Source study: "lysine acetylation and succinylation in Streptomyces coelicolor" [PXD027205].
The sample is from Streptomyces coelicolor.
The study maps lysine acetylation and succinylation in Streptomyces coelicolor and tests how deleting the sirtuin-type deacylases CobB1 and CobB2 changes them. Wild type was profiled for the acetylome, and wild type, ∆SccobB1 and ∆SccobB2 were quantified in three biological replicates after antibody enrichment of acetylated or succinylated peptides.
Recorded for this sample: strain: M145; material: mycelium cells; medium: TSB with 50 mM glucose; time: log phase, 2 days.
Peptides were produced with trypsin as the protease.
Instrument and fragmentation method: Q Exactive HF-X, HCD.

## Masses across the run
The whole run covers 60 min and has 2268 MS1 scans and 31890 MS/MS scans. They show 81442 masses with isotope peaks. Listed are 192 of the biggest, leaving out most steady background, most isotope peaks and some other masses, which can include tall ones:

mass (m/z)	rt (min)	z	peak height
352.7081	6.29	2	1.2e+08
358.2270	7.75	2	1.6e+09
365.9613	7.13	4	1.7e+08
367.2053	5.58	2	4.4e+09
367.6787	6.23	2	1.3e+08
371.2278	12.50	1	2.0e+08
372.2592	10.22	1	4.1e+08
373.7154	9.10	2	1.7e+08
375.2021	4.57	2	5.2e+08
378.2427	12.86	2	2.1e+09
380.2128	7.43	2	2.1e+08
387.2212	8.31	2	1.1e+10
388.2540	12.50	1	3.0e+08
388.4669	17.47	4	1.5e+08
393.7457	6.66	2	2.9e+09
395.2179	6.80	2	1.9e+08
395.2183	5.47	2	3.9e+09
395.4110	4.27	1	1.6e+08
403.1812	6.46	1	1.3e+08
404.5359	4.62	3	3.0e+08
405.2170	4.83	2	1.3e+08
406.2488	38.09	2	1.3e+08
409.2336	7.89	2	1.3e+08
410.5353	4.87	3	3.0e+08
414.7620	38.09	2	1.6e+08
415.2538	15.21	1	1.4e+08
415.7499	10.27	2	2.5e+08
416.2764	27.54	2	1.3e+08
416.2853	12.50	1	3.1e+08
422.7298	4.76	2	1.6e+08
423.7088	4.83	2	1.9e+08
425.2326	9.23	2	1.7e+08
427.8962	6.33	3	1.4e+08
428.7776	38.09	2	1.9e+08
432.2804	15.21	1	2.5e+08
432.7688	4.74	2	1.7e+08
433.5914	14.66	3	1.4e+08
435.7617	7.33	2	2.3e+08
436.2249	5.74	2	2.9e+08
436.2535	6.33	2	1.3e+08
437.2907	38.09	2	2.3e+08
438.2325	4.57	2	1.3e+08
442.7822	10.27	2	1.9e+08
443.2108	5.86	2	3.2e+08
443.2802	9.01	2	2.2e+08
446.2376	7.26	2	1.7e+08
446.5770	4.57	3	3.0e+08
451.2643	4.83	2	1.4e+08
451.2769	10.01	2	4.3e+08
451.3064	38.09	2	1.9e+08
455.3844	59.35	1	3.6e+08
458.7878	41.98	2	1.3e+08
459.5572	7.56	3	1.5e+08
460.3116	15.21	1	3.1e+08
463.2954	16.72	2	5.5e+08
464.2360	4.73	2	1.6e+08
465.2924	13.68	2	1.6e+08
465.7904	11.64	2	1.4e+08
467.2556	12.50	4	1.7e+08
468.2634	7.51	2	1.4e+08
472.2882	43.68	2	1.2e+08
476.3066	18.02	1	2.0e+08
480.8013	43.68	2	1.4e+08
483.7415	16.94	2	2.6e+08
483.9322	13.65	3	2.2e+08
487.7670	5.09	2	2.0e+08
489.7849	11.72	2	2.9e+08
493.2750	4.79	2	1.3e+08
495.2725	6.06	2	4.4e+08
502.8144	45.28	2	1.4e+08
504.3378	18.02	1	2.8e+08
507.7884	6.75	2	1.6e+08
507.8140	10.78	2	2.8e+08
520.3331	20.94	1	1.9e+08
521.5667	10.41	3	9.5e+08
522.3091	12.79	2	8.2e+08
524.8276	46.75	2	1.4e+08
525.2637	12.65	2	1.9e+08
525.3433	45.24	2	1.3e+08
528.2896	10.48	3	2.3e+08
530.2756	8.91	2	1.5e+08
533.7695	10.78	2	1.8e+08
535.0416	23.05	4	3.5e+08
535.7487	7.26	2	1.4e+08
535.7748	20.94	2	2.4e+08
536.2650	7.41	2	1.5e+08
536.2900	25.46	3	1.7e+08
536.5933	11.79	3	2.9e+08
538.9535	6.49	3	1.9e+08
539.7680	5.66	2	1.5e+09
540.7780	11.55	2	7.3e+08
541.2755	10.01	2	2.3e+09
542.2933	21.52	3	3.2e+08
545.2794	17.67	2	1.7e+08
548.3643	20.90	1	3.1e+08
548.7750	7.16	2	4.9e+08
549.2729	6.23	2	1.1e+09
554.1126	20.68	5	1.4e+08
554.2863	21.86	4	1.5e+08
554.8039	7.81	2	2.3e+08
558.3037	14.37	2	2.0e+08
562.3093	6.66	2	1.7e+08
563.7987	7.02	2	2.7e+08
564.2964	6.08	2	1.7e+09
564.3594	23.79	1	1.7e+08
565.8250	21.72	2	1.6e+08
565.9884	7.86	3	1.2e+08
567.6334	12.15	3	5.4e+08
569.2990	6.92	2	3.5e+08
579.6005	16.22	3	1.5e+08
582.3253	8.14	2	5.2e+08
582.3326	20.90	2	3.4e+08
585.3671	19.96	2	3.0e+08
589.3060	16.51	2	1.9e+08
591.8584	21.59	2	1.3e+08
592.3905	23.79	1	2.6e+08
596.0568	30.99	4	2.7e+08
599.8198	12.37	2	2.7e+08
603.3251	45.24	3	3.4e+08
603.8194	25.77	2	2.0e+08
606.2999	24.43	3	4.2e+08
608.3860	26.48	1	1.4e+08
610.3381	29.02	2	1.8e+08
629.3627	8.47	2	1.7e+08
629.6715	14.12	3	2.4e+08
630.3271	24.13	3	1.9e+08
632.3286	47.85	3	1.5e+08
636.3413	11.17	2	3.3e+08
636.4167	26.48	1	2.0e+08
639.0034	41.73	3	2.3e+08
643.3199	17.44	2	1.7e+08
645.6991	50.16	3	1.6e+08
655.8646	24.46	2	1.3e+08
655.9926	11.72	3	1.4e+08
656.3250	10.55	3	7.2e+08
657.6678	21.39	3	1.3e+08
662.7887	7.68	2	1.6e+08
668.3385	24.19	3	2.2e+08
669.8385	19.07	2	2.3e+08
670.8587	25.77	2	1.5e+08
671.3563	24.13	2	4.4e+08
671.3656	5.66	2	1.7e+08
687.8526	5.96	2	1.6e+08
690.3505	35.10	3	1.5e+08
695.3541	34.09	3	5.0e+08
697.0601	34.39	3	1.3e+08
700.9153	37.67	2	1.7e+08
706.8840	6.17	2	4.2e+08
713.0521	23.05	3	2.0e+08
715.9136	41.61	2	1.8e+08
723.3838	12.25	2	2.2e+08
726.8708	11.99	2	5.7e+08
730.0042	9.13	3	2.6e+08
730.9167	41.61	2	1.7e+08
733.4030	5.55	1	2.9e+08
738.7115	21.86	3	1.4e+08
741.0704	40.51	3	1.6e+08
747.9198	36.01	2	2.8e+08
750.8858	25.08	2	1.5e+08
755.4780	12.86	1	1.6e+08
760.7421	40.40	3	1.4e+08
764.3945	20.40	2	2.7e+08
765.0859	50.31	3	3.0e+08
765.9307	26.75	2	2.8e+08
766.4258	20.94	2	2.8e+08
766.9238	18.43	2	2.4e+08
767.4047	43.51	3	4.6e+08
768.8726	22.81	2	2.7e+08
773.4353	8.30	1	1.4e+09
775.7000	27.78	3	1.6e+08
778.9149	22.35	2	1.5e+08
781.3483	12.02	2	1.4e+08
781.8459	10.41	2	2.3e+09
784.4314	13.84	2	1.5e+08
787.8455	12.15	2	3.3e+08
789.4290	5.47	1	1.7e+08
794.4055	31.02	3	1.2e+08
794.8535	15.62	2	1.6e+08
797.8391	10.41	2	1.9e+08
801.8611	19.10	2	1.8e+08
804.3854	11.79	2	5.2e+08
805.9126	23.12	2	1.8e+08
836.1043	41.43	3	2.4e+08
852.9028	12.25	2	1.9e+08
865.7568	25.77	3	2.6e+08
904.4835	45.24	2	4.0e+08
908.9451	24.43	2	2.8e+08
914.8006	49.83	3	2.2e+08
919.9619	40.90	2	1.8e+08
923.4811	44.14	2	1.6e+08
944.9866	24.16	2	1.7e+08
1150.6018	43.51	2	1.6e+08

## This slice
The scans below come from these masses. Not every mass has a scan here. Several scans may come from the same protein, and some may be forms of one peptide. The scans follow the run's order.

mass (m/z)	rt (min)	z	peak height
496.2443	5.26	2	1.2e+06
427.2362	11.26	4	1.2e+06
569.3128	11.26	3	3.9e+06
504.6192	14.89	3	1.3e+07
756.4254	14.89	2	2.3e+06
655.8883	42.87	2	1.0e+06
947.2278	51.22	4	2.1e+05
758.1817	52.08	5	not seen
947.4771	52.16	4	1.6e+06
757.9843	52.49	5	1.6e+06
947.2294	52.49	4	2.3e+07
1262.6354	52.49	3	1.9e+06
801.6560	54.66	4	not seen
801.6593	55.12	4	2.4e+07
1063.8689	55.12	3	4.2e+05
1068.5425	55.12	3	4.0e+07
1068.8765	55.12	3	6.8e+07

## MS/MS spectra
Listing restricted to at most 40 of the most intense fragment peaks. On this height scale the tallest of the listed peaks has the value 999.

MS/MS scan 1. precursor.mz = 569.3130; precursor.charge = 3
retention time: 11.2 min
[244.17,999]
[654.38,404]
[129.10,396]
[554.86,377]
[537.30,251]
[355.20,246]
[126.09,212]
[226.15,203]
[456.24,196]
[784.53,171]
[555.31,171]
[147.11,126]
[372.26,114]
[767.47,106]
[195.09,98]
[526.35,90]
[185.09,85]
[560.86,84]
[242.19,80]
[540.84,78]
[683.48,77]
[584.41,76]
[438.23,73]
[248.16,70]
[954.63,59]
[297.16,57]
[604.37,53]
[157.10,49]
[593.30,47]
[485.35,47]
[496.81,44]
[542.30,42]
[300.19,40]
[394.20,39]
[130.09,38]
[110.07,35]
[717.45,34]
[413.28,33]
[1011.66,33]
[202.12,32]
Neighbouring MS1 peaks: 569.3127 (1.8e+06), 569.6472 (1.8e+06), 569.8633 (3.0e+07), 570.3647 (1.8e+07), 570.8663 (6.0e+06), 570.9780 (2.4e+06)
Possible sequences:
1) GHIDHGK(+42.01)TTLTAAITK [good, 90%]
Protein: Elongation factor Tu-1 (tuf1, P40174)
Identified fragments: 110.07 H immonium, 126.09 K(ac)-NH3 immonium, 129.10 y1-H2O, 130.09 y1-NH3, 147.11 y1, 195.09 b2, 248.16 y2, 394.20 b7^2, 593.30 b11-H2O^2, 604.37 y6, 717.45 y7

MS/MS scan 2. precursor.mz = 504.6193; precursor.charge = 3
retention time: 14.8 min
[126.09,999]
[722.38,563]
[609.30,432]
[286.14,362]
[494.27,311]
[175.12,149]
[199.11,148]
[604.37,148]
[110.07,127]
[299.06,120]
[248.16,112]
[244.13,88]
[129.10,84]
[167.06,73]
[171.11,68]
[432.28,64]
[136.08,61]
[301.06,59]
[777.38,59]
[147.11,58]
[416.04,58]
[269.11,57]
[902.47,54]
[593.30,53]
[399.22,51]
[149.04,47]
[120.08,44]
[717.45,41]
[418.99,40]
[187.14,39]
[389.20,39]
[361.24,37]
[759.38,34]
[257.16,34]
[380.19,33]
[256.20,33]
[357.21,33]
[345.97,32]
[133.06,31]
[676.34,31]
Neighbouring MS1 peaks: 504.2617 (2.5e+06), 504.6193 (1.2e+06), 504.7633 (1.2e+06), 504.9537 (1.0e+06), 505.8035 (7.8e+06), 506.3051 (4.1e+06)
Compared with scan 1, the neutral mass is about 194.08 Da lighter. The peaks in common include scan 1's y1, y2, y6 and y7.
Possible sequences:
1) IDHGK(+42.01)TTLTAAITK [firm, 99%]
Protein: Elongation factor Tu-1 (tuf1, P40174)
Identified fragments: 110.07 H immonium, 126.09 K(ac)-NH3 immonium, 129.10 y1-H2O, 147.11 y1, 248.16 y2, 361.24 y3, 389.20 b7-H2O^2, 432.28 y4, 593.30 b5, 604.37 y6, 676.34 b6-H2O, 717.45 y7, 777.38 b7-H2O

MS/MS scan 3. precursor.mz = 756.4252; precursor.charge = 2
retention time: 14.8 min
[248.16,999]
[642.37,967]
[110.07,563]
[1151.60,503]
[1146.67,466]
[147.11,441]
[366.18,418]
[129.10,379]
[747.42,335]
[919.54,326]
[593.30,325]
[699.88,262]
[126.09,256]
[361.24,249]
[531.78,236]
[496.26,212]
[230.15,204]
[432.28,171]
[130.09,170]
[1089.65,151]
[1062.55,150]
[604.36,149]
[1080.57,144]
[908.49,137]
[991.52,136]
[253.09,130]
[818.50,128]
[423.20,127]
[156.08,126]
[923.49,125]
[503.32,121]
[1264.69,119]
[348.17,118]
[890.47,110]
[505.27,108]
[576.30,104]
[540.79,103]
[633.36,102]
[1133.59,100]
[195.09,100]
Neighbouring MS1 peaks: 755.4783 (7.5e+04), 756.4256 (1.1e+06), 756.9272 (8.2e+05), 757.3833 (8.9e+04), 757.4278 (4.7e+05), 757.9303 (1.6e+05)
Same neutral mass as scan 2, in a different charge state and at about the same time. Recurring here: scan 2's b5, y1, y2, y3, y4 and y6.
Possible sequences:
1) IDHGK(+42.01)TTLTAAITK [firm, 99%]
Protein: Elongation factor Tu-1 (tuf1, P40174)
Identified fragments: 110.07 H immonium, 126.09 K(ac)-NH3 immonium, 129.10 y1-H2O, 130.09 y1-NH3, 147.11 y1, 195.09 internal HG, 230.15 y2-H2O, 248.16 y2, 253.09 internal DH, 348.17 b3-H2O, 361.24 y3, 366.18 b3, 423.20 b4, 432.28 y4, 496.26 b9-H2O^2, 503.32 y5, 505.27 b9^2, 531.78 b10-H2O^2, 540.79 b10^2, 576.30 b11^2, 593.30 b5, 604.36 y6, 633.36 y12-H2O^2, 642.37 y12^2, 699.88 y13^2, 747.42 precursor-H2O^2, 818.50 y8, 890.47 b8-H2O, 908.49 b8, 919.54 y9, 991.52 b9-H2O, 1062.55 b10-H2O, 1080.57 b10, 1089.65 y10, 1133.59 b11-H2O, 1146.67 y11, 1151.60 b11, 1264.69 b12

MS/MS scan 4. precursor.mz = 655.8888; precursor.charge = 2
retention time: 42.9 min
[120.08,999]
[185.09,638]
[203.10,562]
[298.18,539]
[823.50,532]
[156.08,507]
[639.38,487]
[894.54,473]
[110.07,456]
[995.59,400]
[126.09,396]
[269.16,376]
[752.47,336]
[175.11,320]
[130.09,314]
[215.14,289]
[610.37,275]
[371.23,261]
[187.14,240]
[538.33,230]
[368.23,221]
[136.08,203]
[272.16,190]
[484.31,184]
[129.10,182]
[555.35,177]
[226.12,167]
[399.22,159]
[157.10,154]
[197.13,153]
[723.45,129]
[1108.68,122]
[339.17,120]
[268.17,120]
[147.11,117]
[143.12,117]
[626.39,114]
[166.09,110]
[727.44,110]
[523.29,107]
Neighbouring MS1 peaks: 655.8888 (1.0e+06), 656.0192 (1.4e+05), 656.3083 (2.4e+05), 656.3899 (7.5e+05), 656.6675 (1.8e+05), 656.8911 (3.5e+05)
Possible sequences:
1) TTLTAAITK(+42.01)VLH [firm, 99%]
Protein: Elongation factor Tu-1 (tuf1, P40174)
Identified fragments: 110.07 H immonium, 126.09 K(ac)-NH3 immonium, 143.12 K(ac) immonium, 156.08 y1, 175.11 a2, 185.09 b2-H2O, 187.14 internal TL-CO, 197.13 internal TL-H2O, 203.10 b2, 215.14 internal TL, 269.16 y2, 272.16 internal TK(+42.01), 298.18 b3-H2O, 368.23 y3, 371.23 internal TK(+42.01)V, 399.22 b4-H2O, 484.31 internal ITK(+42.01)V, 538.33 y4, 639.38 y5, 752.47 y6, 823.50 y7, 894.54 y8, 995.59 y9, 1108.68 y10

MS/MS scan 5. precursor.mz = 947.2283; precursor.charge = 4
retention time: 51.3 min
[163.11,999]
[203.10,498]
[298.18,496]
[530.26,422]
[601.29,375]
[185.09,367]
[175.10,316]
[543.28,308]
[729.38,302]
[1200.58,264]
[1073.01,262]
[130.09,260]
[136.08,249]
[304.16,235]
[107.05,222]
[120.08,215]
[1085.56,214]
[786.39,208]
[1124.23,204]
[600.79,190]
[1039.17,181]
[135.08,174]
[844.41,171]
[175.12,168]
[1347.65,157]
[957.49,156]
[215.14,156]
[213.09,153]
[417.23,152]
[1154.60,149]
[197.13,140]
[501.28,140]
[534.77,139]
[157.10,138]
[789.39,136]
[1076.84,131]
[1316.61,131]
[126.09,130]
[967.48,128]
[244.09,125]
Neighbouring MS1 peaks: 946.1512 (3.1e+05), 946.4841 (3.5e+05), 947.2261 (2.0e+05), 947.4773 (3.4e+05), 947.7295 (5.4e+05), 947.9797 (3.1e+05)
Possible sequences:
1) TTLTAAITK(+42.01)VLHDAYPDINEASAFDQIDKAPEER [good, 90%]
Protein: Elongation factor Tu-1 (tuf1, P40174)
Identified fragments: 120.08 F immonium, 126.09 K(ac)-NH3 immonium, 136.08 Y immonium, 175.10 a2, 175.12 y1, 185.09 b2-H2O, 197.13 internal TL-H2O, 203.10 b2, 213.09 internal PD, 215.14 internal TL, 244.09 internal NE, 298.18 b3-H2O, 304.16 y2, 417.23 b4, 530.26 y4, 534.77 y9-NH3^2, 543.28 y9^2, 600.79 y10^2, 601.29 y5, 729.38 y6, 844.41 y7, 957.49 y8, 1073.01 y19^2, 1085.56 y9, 1200.58 y10, 1347.65 y11

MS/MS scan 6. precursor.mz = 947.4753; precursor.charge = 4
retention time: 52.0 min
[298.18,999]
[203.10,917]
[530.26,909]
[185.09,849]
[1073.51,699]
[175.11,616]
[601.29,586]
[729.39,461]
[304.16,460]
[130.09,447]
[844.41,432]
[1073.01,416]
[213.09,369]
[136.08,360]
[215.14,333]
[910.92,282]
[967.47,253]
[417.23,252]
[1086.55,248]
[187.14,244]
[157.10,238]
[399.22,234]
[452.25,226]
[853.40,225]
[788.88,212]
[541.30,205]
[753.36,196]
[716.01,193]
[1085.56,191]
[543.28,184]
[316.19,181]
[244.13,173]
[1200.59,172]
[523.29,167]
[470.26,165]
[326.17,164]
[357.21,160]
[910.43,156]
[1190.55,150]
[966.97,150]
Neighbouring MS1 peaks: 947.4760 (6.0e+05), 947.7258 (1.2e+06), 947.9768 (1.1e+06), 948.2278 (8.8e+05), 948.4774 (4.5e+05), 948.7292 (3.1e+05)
Compared with scan 5, this peptide measures about 0.99 Da heavier. Shared peaks include scan 5's y4, y5, y6, y7, y9, y9^2, y10 and y19^2.
Possible sequences:
1) TTLTAAITK(+43.01)VLHDAYPDINEASAFDQIDKAPEER [good, 85%]
2) something unlisted [speculative, 15%]
Protein: Elongation factor Tu-1 (tuf1, P40174)
Identified fragments: 136.08 Y immonium, 175.11 a2, 185.09 b2-H2O, 187.14 internal TL-CO, 203.10 b2, 213.09 internal PD, 215.14 internal TL, 244.13 internal DK, 298.18 b3-H2O, 304.16 y2, 316.19 b3, 326.17 internal PDI, 357.21 internal IDK, 399.22 b4-H2O, 417.23 b4, 530.26 y4, 541.30 b6-H2O, 543.28 y9^2, 601.29 y5, 729.39 y6, 753.36 y13^2, 788.88 y14^2, 844.41 y7, 853.40 y15^2, 910.43 y16^2, 910.92 y16^2+i, 966.97 y17^2, 967.47 y17^2+i, 1073.01 y19^2, 1073.51 y19^2+i, 1085.56 y9, 1086.55 b30^3, 1200.59 y10

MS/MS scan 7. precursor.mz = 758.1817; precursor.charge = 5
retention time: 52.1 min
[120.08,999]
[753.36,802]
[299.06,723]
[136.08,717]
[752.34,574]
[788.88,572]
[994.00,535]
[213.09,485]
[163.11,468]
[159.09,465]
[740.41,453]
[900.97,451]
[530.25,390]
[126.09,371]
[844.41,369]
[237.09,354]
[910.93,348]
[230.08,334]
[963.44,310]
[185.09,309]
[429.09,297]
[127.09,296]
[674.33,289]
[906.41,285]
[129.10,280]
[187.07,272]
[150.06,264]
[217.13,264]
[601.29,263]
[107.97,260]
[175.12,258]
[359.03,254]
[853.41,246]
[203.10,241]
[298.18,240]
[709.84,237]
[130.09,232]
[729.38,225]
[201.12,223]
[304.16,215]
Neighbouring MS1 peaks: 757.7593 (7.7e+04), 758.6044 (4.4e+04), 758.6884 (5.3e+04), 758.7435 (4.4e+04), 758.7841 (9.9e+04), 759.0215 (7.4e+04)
Relative to scan 5, this peptide measures about 0.99 Da heavier. The peaks in common include scan 5's b2, y1, y2, y4, y5, y6 and y7.
Possible sequences:
1) TTLTAAITK(+42.01)VLHDAYPDIN(+0.98)EASAFDQIDKAPEER [fair, 80%]
2) TTLTAAITK(+42.01)VLHDAYPDINEASAFDQIDKAPEER isolated at M+1 [speculative, 10%]
Protein: Elongation factor Tu-1 (tuf1, P40174)
Identified fragments, taking the likeliest candidate: 120.08 F immonium, 126.09 K(ac)-NH3 immonium, 136.08 Y immonium, 175.12 y1, 185.09 b2-H2O, 187.07 internal DA, 203.10 b2, 213.09 internal PD, 298.18 b3-H2O, 304.16 y2, 530.25 y4, 601.29 y5, 674.33 y11^2, 709.84 y12^2, 729.38 y6, 753.36 y13^2, 788.88 y14^2, 844.41 y7, 853.41 y15^2, 910.93 y16^2

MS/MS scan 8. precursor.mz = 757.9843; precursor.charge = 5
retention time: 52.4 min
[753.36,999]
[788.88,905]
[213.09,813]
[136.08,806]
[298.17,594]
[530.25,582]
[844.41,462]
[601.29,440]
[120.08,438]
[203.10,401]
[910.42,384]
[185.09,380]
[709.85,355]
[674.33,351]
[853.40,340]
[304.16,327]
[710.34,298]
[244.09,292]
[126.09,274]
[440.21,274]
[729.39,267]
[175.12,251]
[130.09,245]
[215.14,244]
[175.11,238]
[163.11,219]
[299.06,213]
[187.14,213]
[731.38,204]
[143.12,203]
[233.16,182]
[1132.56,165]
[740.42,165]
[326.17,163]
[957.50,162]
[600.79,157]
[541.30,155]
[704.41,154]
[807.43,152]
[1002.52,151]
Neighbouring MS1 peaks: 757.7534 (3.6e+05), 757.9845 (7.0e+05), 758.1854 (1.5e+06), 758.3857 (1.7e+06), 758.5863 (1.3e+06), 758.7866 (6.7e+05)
The same neutral mass as scan 5, at another charge. The peaks in common include that scan's y1, y2, y4, y5, y6, y7, y8 and y10^2.
Possible sequences:
1) TTLTAAITK(+42.01)VLHDAYPDINEASAFDQIDKAPEER [good, 90%]
Protein: Elongation factor Tu-1 (tuf1, P40174)
Identified fragments: 120.08 F immonium, 126.09 K(ac)-NH3 immonium, 136.08 Y immonium, 143.12 K(ac) immonium, 175.11 a2, 175.12 y1, 185.09 b2-H2O, 187.14 internal TL-CO, 203.10 b2, 213.09 internal PD, 215.14 internal TL, 244.09 internal NE, 298.17 b3-H2O, 304.16 y2, 326.17 internal PDI, 440.21 internal PDIN, 530.25 y4, 541.30 b6-H2O, 600.79 y10^2, 601.29 y5, 674.33 y11^2, 709.85 y12^2, 729.39 y6, 753.36 y13^2, 788.88 y14^2, 844.41 y7, 853.40 y15^2, 910.42 y16^2, 957.50 y8, 1132.56 b21-NH3^2

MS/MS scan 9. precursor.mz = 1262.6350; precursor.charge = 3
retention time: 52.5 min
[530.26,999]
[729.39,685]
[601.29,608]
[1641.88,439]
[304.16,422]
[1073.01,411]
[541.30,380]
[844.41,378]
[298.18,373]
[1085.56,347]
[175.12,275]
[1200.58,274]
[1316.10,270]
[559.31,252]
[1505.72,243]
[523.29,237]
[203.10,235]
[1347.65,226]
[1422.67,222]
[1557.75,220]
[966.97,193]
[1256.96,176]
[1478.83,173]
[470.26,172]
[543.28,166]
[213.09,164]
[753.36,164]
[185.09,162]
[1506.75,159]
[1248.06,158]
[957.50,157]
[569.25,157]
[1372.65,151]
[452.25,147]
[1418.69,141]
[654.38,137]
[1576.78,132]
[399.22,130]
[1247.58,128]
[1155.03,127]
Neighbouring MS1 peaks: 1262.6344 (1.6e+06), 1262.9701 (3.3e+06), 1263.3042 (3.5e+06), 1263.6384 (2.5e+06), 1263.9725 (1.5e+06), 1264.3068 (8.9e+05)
The same neutral mass as scan 5, at another charge. Recurring here: scan 5's y6, y7, y8, y9, y9^2, y10, y11 and y19^2.
Possible sequences:
1) TTLTAAITK(+42.01)VLHDAYPDINEASAFDQIDKAPEER [firm, 99%]
Protein: Elongation factor Tu-1 (tuf1, P40174)
Identified fragments: 175.12 y1, 185.09 b2-H2O, 203.10 b2, 213.09 internal PD, 298.18 b3-H2O, 304.16 y2, 399.22 b4-H2O, 470.26 b5-H2O, 530.26 y4, 541.30 b6-H2O, 543.28 y9^2, 559.31 b6, 569.25 internal PDINE, 601.29 y5, 654.38 b7-H2O, 729.39 y6, 753.36 y13^2, 844.41 y7, 957.50 y8, 966.97 y17^2, 1073.01 y19^2, 1085.56 y9, 1200.58 y10, 1247.58 y22^2, 1256.96 precursor-NH3^3, 1316.10 y23^2, 1347.65 y11, 1372.65 y24^2, 1418.69 y12, 1478.83 b14, 1505.72 y13, 1557.75 y27^2, 1641.88 b15

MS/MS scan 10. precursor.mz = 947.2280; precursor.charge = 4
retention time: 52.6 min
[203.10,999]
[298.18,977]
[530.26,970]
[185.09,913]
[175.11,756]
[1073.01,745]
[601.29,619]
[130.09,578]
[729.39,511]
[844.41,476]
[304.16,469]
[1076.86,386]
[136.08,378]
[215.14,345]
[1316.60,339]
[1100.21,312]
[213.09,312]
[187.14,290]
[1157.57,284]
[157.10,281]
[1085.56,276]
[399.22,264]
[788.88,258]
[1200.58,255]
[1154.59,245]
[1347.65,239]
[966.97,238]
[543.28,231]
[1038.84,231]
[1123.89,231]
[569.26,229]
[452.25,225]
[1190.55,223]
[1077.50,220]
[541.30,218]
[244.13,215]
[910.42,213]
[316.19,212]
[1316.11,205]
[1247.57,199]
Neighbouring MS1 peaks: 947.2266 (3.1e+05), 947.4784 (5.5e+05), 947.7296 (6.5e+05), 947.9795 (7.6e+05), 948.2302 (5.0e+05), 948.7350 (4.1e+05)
The same neutral mass as scan 9, in a different charge state and at about the same time. Shared peaks include scan 9's y7, y9, y9^2, y10, y11, y17^2, y19^2 and y22^2.
Possible sequences:
1) TTLTAAITK(+42.01)VLHDAYPDINEASAFDQIDKAPEER [firm, 99%]
Protein: Elongation factor Tu-1 (tuf1, P40174)
Identified fragments: 136.08 Y immonium, 175.11 a2, 185.09 b2-H2O, 187.14 internal TL-CO, 203.10 b2, 213.09 internal PD, 215.14 internal TL, 244.13 internal DK, 298.18 b3-H2O, 304.16 y2, 316.19 b3, 399.22 b4-H2O, 530.26 y4, 541.30 b6-H2O, 543.28 y9^2, 569.26 internal PDINE, 601.29 y5, 729.39 y6, 788.88 y14^2, 844.41 y7, 910.42 y16^2, 966.97 y17^2, 1038.84 y27^3, 1073.01 y19^2, 1085.56 y9, 1100.21 y29^3, 1123.89 y30^3, 1157.57 y31^3, 1200.58 y10, 1247.57 y22^2, 1347.65 y11

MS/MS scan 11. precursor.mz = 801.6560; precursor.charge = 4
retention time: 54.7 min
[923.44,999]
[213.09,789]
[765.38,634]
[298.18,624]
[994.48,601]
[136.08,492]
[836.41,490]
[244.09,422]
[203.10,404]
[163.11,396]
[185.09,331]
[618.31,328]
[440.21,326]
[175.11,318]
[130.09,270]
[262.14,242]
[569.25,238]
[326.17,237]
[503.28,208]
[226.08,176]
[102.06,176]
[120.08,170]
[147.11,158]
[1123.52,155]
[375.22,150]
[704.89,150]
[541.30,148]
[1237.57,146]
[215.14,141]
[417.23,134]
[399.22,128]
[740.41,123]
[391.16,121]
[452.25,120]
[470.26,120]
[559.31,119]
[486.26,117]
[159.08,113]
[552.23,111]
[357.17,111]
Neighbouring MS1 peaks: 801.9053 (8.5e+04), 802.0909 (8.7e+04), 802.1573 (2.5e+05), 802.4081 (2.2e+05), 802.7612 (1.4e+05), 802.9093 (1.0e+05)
Against scan 10, the neutral mass is about 582.29 Da lighter. Recurring here: that scan's b2. Moved by the same mass: that scan's y9 to 503.28 (y4 here), y10 to 618.31 (y5 here), y11 to 765.38 (y6 here).
Possible sequences:
1) TTLTAAITK(+42.01)VLHDAYPDINEASAFDQIDK [firm, 99%]
Protein: Elongation factor Tu-1 (tuf1, P40174)
Identified fragments: 102.06 E immonium, 120.08 F immonium, 130.09 y1-NH3, 136.08 Y immonium, 147.11 y1, 159.08 internal AS, 175.11 a2, 185.09 b2-H2O, 203.10 b2, 213.09 internal PD, 215.14 internal TL, 226.08 internal NE-H2O, 244.09 internal NE, 262.14 y2, 298.18 b3-H2O, 326.17 internal PDI, 375.22 y3, 391.16 internal FDQ, 399.22 b4-H2O, 417.23 b4, 440.21 internal PDIN, 470.26 b5-H2O, 486.26 y4-NH3, 503.28 y4, 541.30 b6-H2O, 559.31 b6, 569.25 internal PDINE, 618.31 y5, 765.38 y6, 836.41 y7, 923.44 y8, 994.48 y9, 1123.52 y10, 1237.57 y11

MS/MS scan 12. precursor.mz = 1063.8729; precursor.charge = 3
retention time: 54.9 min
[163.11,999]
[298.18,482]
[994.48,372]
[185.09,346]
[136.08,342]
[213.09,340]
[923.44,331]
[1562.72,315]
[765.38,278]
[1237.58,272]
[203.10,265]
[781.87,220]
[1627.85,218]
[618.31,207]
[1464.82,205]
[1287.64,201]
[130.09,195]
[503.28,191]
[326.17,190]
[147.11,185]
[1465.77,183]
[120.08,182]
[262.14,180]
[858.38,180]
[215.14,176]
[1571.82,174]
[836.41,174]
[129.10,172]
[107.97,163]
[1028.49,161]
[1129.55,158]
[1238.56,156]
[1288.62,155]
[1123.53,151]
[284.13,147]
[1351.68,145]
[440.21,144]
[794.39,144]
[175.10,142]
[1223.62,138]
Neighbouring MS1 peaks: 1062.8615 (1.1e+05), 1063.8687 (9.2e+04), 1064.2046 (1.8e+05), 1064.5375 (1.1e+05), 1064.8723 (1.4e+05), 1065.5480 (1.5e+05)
Against scan 11, this peptide measures about 14.00 Da lighter. Shared peaks include scan 11's y4, y5, y6, y7, y8, y9, y10 and y11.
Possible sequences:
1) TTLTAAITK(+27.99)VLHDAYPDINEASAFDQIDK [good, 90%]
Protein: Elongation factor Tu-1 (tuf1, P40174)
Identified fragments: 120.08 F immonium, 129.10 y1-H2O, 130.09 y1-NH3, 136.08 Y immonium, 147.11 y1, 175.10 a2, 185.09 b2-H2O, 203.10 b2, 213.09 internal PD, 215.14 internal TL, 262.14 y2, 298.18 b3-H2O, 326.17 internal PDI, 503.28 y4, 618.31 y5, 765.38 y6, 781.87 y14^2, 836.41 y7, 923.44 y8, 994.48 y9, 1123.53 y10, 1237.58 y11, 1351.68 y24^2, 1464.82 b14, 1562.72 y14, 1627.85 b15

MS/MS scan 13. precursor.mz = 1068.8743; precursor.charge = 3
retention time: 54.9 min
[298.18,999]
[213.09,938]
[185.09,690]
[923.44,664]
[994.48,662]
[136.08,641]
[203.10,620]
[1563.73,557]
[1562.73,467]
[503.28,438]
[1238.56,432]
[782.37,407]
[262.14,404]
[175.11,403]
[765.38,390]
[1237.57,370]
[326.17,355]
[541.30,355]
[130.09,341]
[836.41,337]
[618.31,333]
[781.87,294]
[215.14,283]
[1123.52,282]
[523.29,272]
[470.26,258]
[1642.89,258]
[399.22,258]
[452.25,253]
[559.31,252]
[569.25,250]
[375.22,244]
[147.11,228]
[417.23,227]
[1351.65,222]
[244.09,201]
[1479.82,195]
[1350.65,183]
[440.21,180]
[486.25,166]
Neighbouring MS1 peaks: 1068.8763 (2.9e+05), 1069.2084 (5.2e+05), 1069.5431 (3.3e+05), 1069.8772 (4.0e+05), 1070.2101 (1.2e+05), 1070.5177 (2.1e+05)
Compared with scan 6, this peptide measures about 582.27 Da lighter. Recurring here: scan 6's b2 and b4. Shifted by that mass, divided by the ion's charge: scan 6's y6 to 147.11 (y1 here), y7 to 262.14 (y2 here), y9 to 503.28 (y4 here), y10 to 618.31 (y5 here), y19^2 to 781.87 (y14^2 here).
Possible sequences:
1) TTLTAAITK(+43.01)VLHDAYPDINEASAFDQIDK [good, 90%]
Protein: Elongation factor Tu-1 (tuf1, P40174)
Identified fragments: 130.09 y1-NH3, 136.08 Y immonium, 147.11 y1, 175.11 a2, 185.09 b2-H2O, 203.10 b2, 213.09 internal PD, 215.14 internal TL, 244.09 internal NE, 262.14 y2, 298.18 b3-H2O, 326.17 internal PDI, 375.22 y3, 399.22 b4-H2O, 417.23 b4, 440.21 internal PDIN, 470.26 b5-H2O, 486.25 y4-NH3, 503.28 y4, 541.30 b6-H2O, 559.31 b6, 569.25 internal PDINE, 618.31 y5, 765.38 y6, 781.87 y14^2, 782.37 y14^2+i, 836.41 y7, 923.44 y8, 994.48 y9, 1123.52 y10, 1237.57 y11, 1238.56 y11+i, 1350.65 y12, 1351.65 y12+i, 1479.82 b14, 1562.73 y14, 1563.73 y14+i, 1642.89 b15

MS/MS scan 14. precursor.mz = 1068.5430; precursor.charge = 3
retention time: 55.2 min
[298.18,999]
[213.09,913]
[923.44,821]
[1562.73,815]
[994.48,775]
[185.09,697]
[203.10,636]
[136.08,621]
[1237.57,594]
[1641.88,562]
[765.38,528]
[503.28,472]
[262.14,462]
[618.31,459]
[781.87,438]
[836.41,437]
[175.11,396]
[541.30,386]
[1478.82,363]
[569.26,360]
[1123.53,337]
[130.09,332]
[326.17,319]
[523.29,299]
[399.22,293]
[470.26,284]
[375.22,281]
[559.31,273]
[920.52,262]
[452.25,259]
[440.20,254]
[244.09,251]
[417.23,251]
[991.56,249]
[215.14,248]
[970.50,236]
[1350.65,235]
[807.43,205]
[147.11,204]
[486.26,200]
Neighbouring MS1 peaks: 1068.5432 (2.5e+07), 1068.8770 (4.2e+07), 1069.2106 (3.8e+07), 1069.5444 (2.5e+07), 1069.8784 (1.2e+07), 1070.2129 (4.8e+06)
Same neutral mass as scan 11, at another charge. The peaks in common include that scan's y4, y5, y6, y7, y8, y9, y10 and y11.
Possible sequences:
1) TTLTAAITK(+42.01)VLHDAYPDINEASAFDQIDK [firm, 99%]
Protein: Elongation factor Tu-1 (tuf1, P40174)
Identified fragments: 130.09 y1-NH3, 136.08 Y immonium, 147.11 y1, 175.11 a2, 185.09 b2-H2O, 203.10 b2, 213.09 internal PD, 215.14 internal TL, 244.09 internal NE, 262.14 y2, 298.18 b3-H2O, 326.17 internal PDI, 375.22 y3, 399.22 b4-H2O, 417.23 b4, 470.26 b5-H2O, 486.26 y4-NH3, 503.28 y4, 541.30 b6-H2O, 559.31 b6, 569.26 internal PDINE, 618.31 y5, 765.38 y6, 781.87 y14^2, 836.41 y7, 923.44 y8, 994.48 y9, 1123.53 y10, 1237.57 y11, 1350.65 y12, 1478.82 b14, 1562.73 y14, 1641.88 b15

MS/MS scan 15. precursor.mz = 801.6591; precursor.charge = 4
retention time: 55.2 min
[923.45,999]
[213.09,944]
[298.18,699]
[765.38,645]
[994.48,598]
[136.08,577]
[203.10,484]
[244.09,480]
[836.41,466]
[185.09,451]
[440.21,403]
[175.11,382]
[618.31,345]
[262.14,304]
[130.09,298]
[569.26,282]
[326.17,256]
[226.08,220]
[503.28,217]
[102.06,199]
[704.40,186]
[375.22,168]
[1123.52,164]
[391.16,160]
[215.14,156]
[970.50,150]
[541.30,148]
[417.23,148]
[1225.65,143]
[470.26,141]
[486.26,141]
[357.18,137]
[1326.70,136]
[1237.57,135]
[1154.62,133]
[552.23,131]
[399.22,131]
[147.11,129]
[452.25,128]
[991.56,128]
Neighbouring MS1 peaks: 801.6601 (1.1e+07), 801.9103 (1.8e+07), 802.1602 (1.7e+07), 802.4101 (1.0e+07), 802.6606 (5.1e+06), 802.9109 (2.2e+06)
Same neutral mass as scan 14, in a different charge state and at about the same time. The peaks in common include scan 14's y4, y5, y6, y7, y8, y9, y10 and y11.
Possible sequences:
1) TTLTAAITK(+42.01)VLHDAYPDINEASAFDQIDK [firm, 99%]
Protein: Elongation factor Tu-1 (tuf1, P40174)
Identified fragments: 102.06 E immonium, 130.09 y1-NH3, 136.08 Y immonium, 147.11 y1, 175.11 a2, 185.09 b2-H2O, 203.10 b2, 213.09 internal PD, 215.14 internal TL, 226.08 internal NE-H2O, 244.09 internal NE, 262.14 y2, 298.18 b3-H2O, 326.17 internal PDI, 357.18 internal INE, 375.22 y3, 391.16 internal FDQ, 399.22 b4-H2O, 417.23 b4, 440.21 internal PDIN, 470.26 b5-H2O, 486.26 y4-NH3, 503.28 y4, 541.30 b6-H2O, 569.26 internal PDINE, 618.31 y5, 704.40 b13^2, 765.38 y6, 836.41 y7, 923.45 y8, 994.48 y9, 1123.52 y10, 1237.57 y11

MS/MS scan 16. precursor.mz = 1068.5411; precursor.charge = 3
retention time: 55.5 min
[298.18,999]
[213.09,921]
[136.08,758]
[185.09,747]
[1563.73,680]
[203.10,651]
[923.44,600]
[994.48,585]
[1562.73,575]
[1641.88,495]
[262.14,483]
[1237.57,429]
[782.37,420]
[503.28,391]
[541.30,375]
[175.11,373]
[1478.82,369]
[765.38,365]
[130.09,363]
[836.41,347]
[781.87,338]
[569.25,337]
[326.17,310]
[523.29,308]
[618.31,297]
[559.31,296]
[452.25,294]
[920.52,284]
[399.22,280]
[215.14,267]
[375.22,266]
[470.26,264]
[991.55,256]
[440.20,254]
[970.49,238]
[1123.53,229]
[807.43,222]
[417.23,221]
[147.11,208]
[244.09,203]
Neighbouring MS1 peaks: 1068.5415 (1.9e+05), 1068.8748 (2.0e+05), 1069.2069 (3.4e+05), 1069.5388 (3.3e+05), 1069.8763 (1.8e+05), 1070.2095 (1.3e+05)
The same precursor as scan 14 and at about the same time. The peaks in common include scan 14's y6, y7, y8, y9, y10, y11, y14 and y14^2.
Possible sequences:
1) TTLTAAITK(+42.01)VLHDAYPDINEASAFDQIDK [firm, 99%]
Protein: Elongation factor Tu-1 (tuf1, P40174)
Identified fragments: 130.09 y1-NH3, 136.08 Y immonium, 147.11 y1, 175.11 a2, 185.09 b2-H2O, 203.10 b2, 213.09 internal PD, 215.14 internal TL, 244.09 internal NE, 262.14 y2, 298.18 b3-H2O, 326.17 internal PDI, 375.22 y3, 399.22 b4-H2O, 417.23 b4, 470.26 b5-H2O, 503.28 y4, 541.30 b6-H2O, 559.31 b6, 569.25 internal PDINE, 618.31 y5, 765.38 y6, 781.87 y14^2, 782.37 y14^2+i, 836.41 y7, 923.44 y8, 994.48 y9, 1123.53 y10, 1237.57 y11, 1478.82 b14, 1562.73 y14, 1563.73 y14+i, 1641.88 b15

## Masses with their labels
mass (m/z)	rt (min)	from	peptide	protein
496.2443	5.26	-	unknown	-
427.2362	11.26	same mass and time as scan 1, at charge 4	GHIDHGK(+42.01)TTLTAAITK	tuf1
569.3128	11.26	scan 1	GHIDHGK(+42.01)TTLTAAITK	tuf1
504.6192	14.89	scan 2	IDHGK(+42.01)TTLTAAITK	tuf1
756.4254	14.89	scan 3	IDHGK(+42.01)TTLTAAITK	tuf1
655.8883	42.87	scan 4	TTLTAAITK(+42.01)VLH	tuf1
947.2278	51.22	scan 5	TTLTAAITK(+42.01)VLHDAYPDINEASAFDQIDKAPEER	tuf1
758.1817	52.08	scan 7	TTLTAAITK(+42.01)VLHDAYPDIN(+0.98)EASAFDQIDKAPEER (uncertain)	tuf1
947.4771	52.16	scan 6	TTLTAAITK(+43.01)VLHDAYPDINEASAFDQIDKAPEER	tuf1
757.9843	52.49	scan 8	TTLTAAITK(+42.01)VLHDAYPDINEASAFDQIDKAPEER	tuf1
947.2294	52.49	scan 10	TTLTAAITK(+42.01)VLHDAYPDINEASAFDQIDKAPEER	tuf1
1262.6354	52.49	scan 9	TTLTAAITK(+42.01)VLHDAYPDINEASAFDQIDKAPEER	tuf1
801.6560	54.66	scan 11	TTLTAAITK(+42.01)VLHDAYPDINEASAFDQIDK	tuf1
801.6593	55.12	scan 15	TTLTAAITK(+42.01)VLHDAYPDINEASAFDQIDK	tuf1
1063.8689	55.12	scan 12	TTLTAAITK(+27.99)VLHDAYPDINEASAFDQIDK	tuf1
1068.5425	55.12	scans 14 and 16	TTLTAAITK(+42.01)VLHDAYPDINEASAFDQIDK	tuf1
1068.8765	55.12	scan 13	TTLTAAITK(+43.01)VLHDAYPDINEASAFDQIDK	tuf1

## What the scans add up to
- Scans 1, 2, 3, 4, 5, 6, 7, 8, 9, 10, 11, 12, 13, 14, 15 and 16: 5 peptides of Elongation factor Tu-1 (tuf1, P40174). These scans cover residues 19-59 of its 397 residues.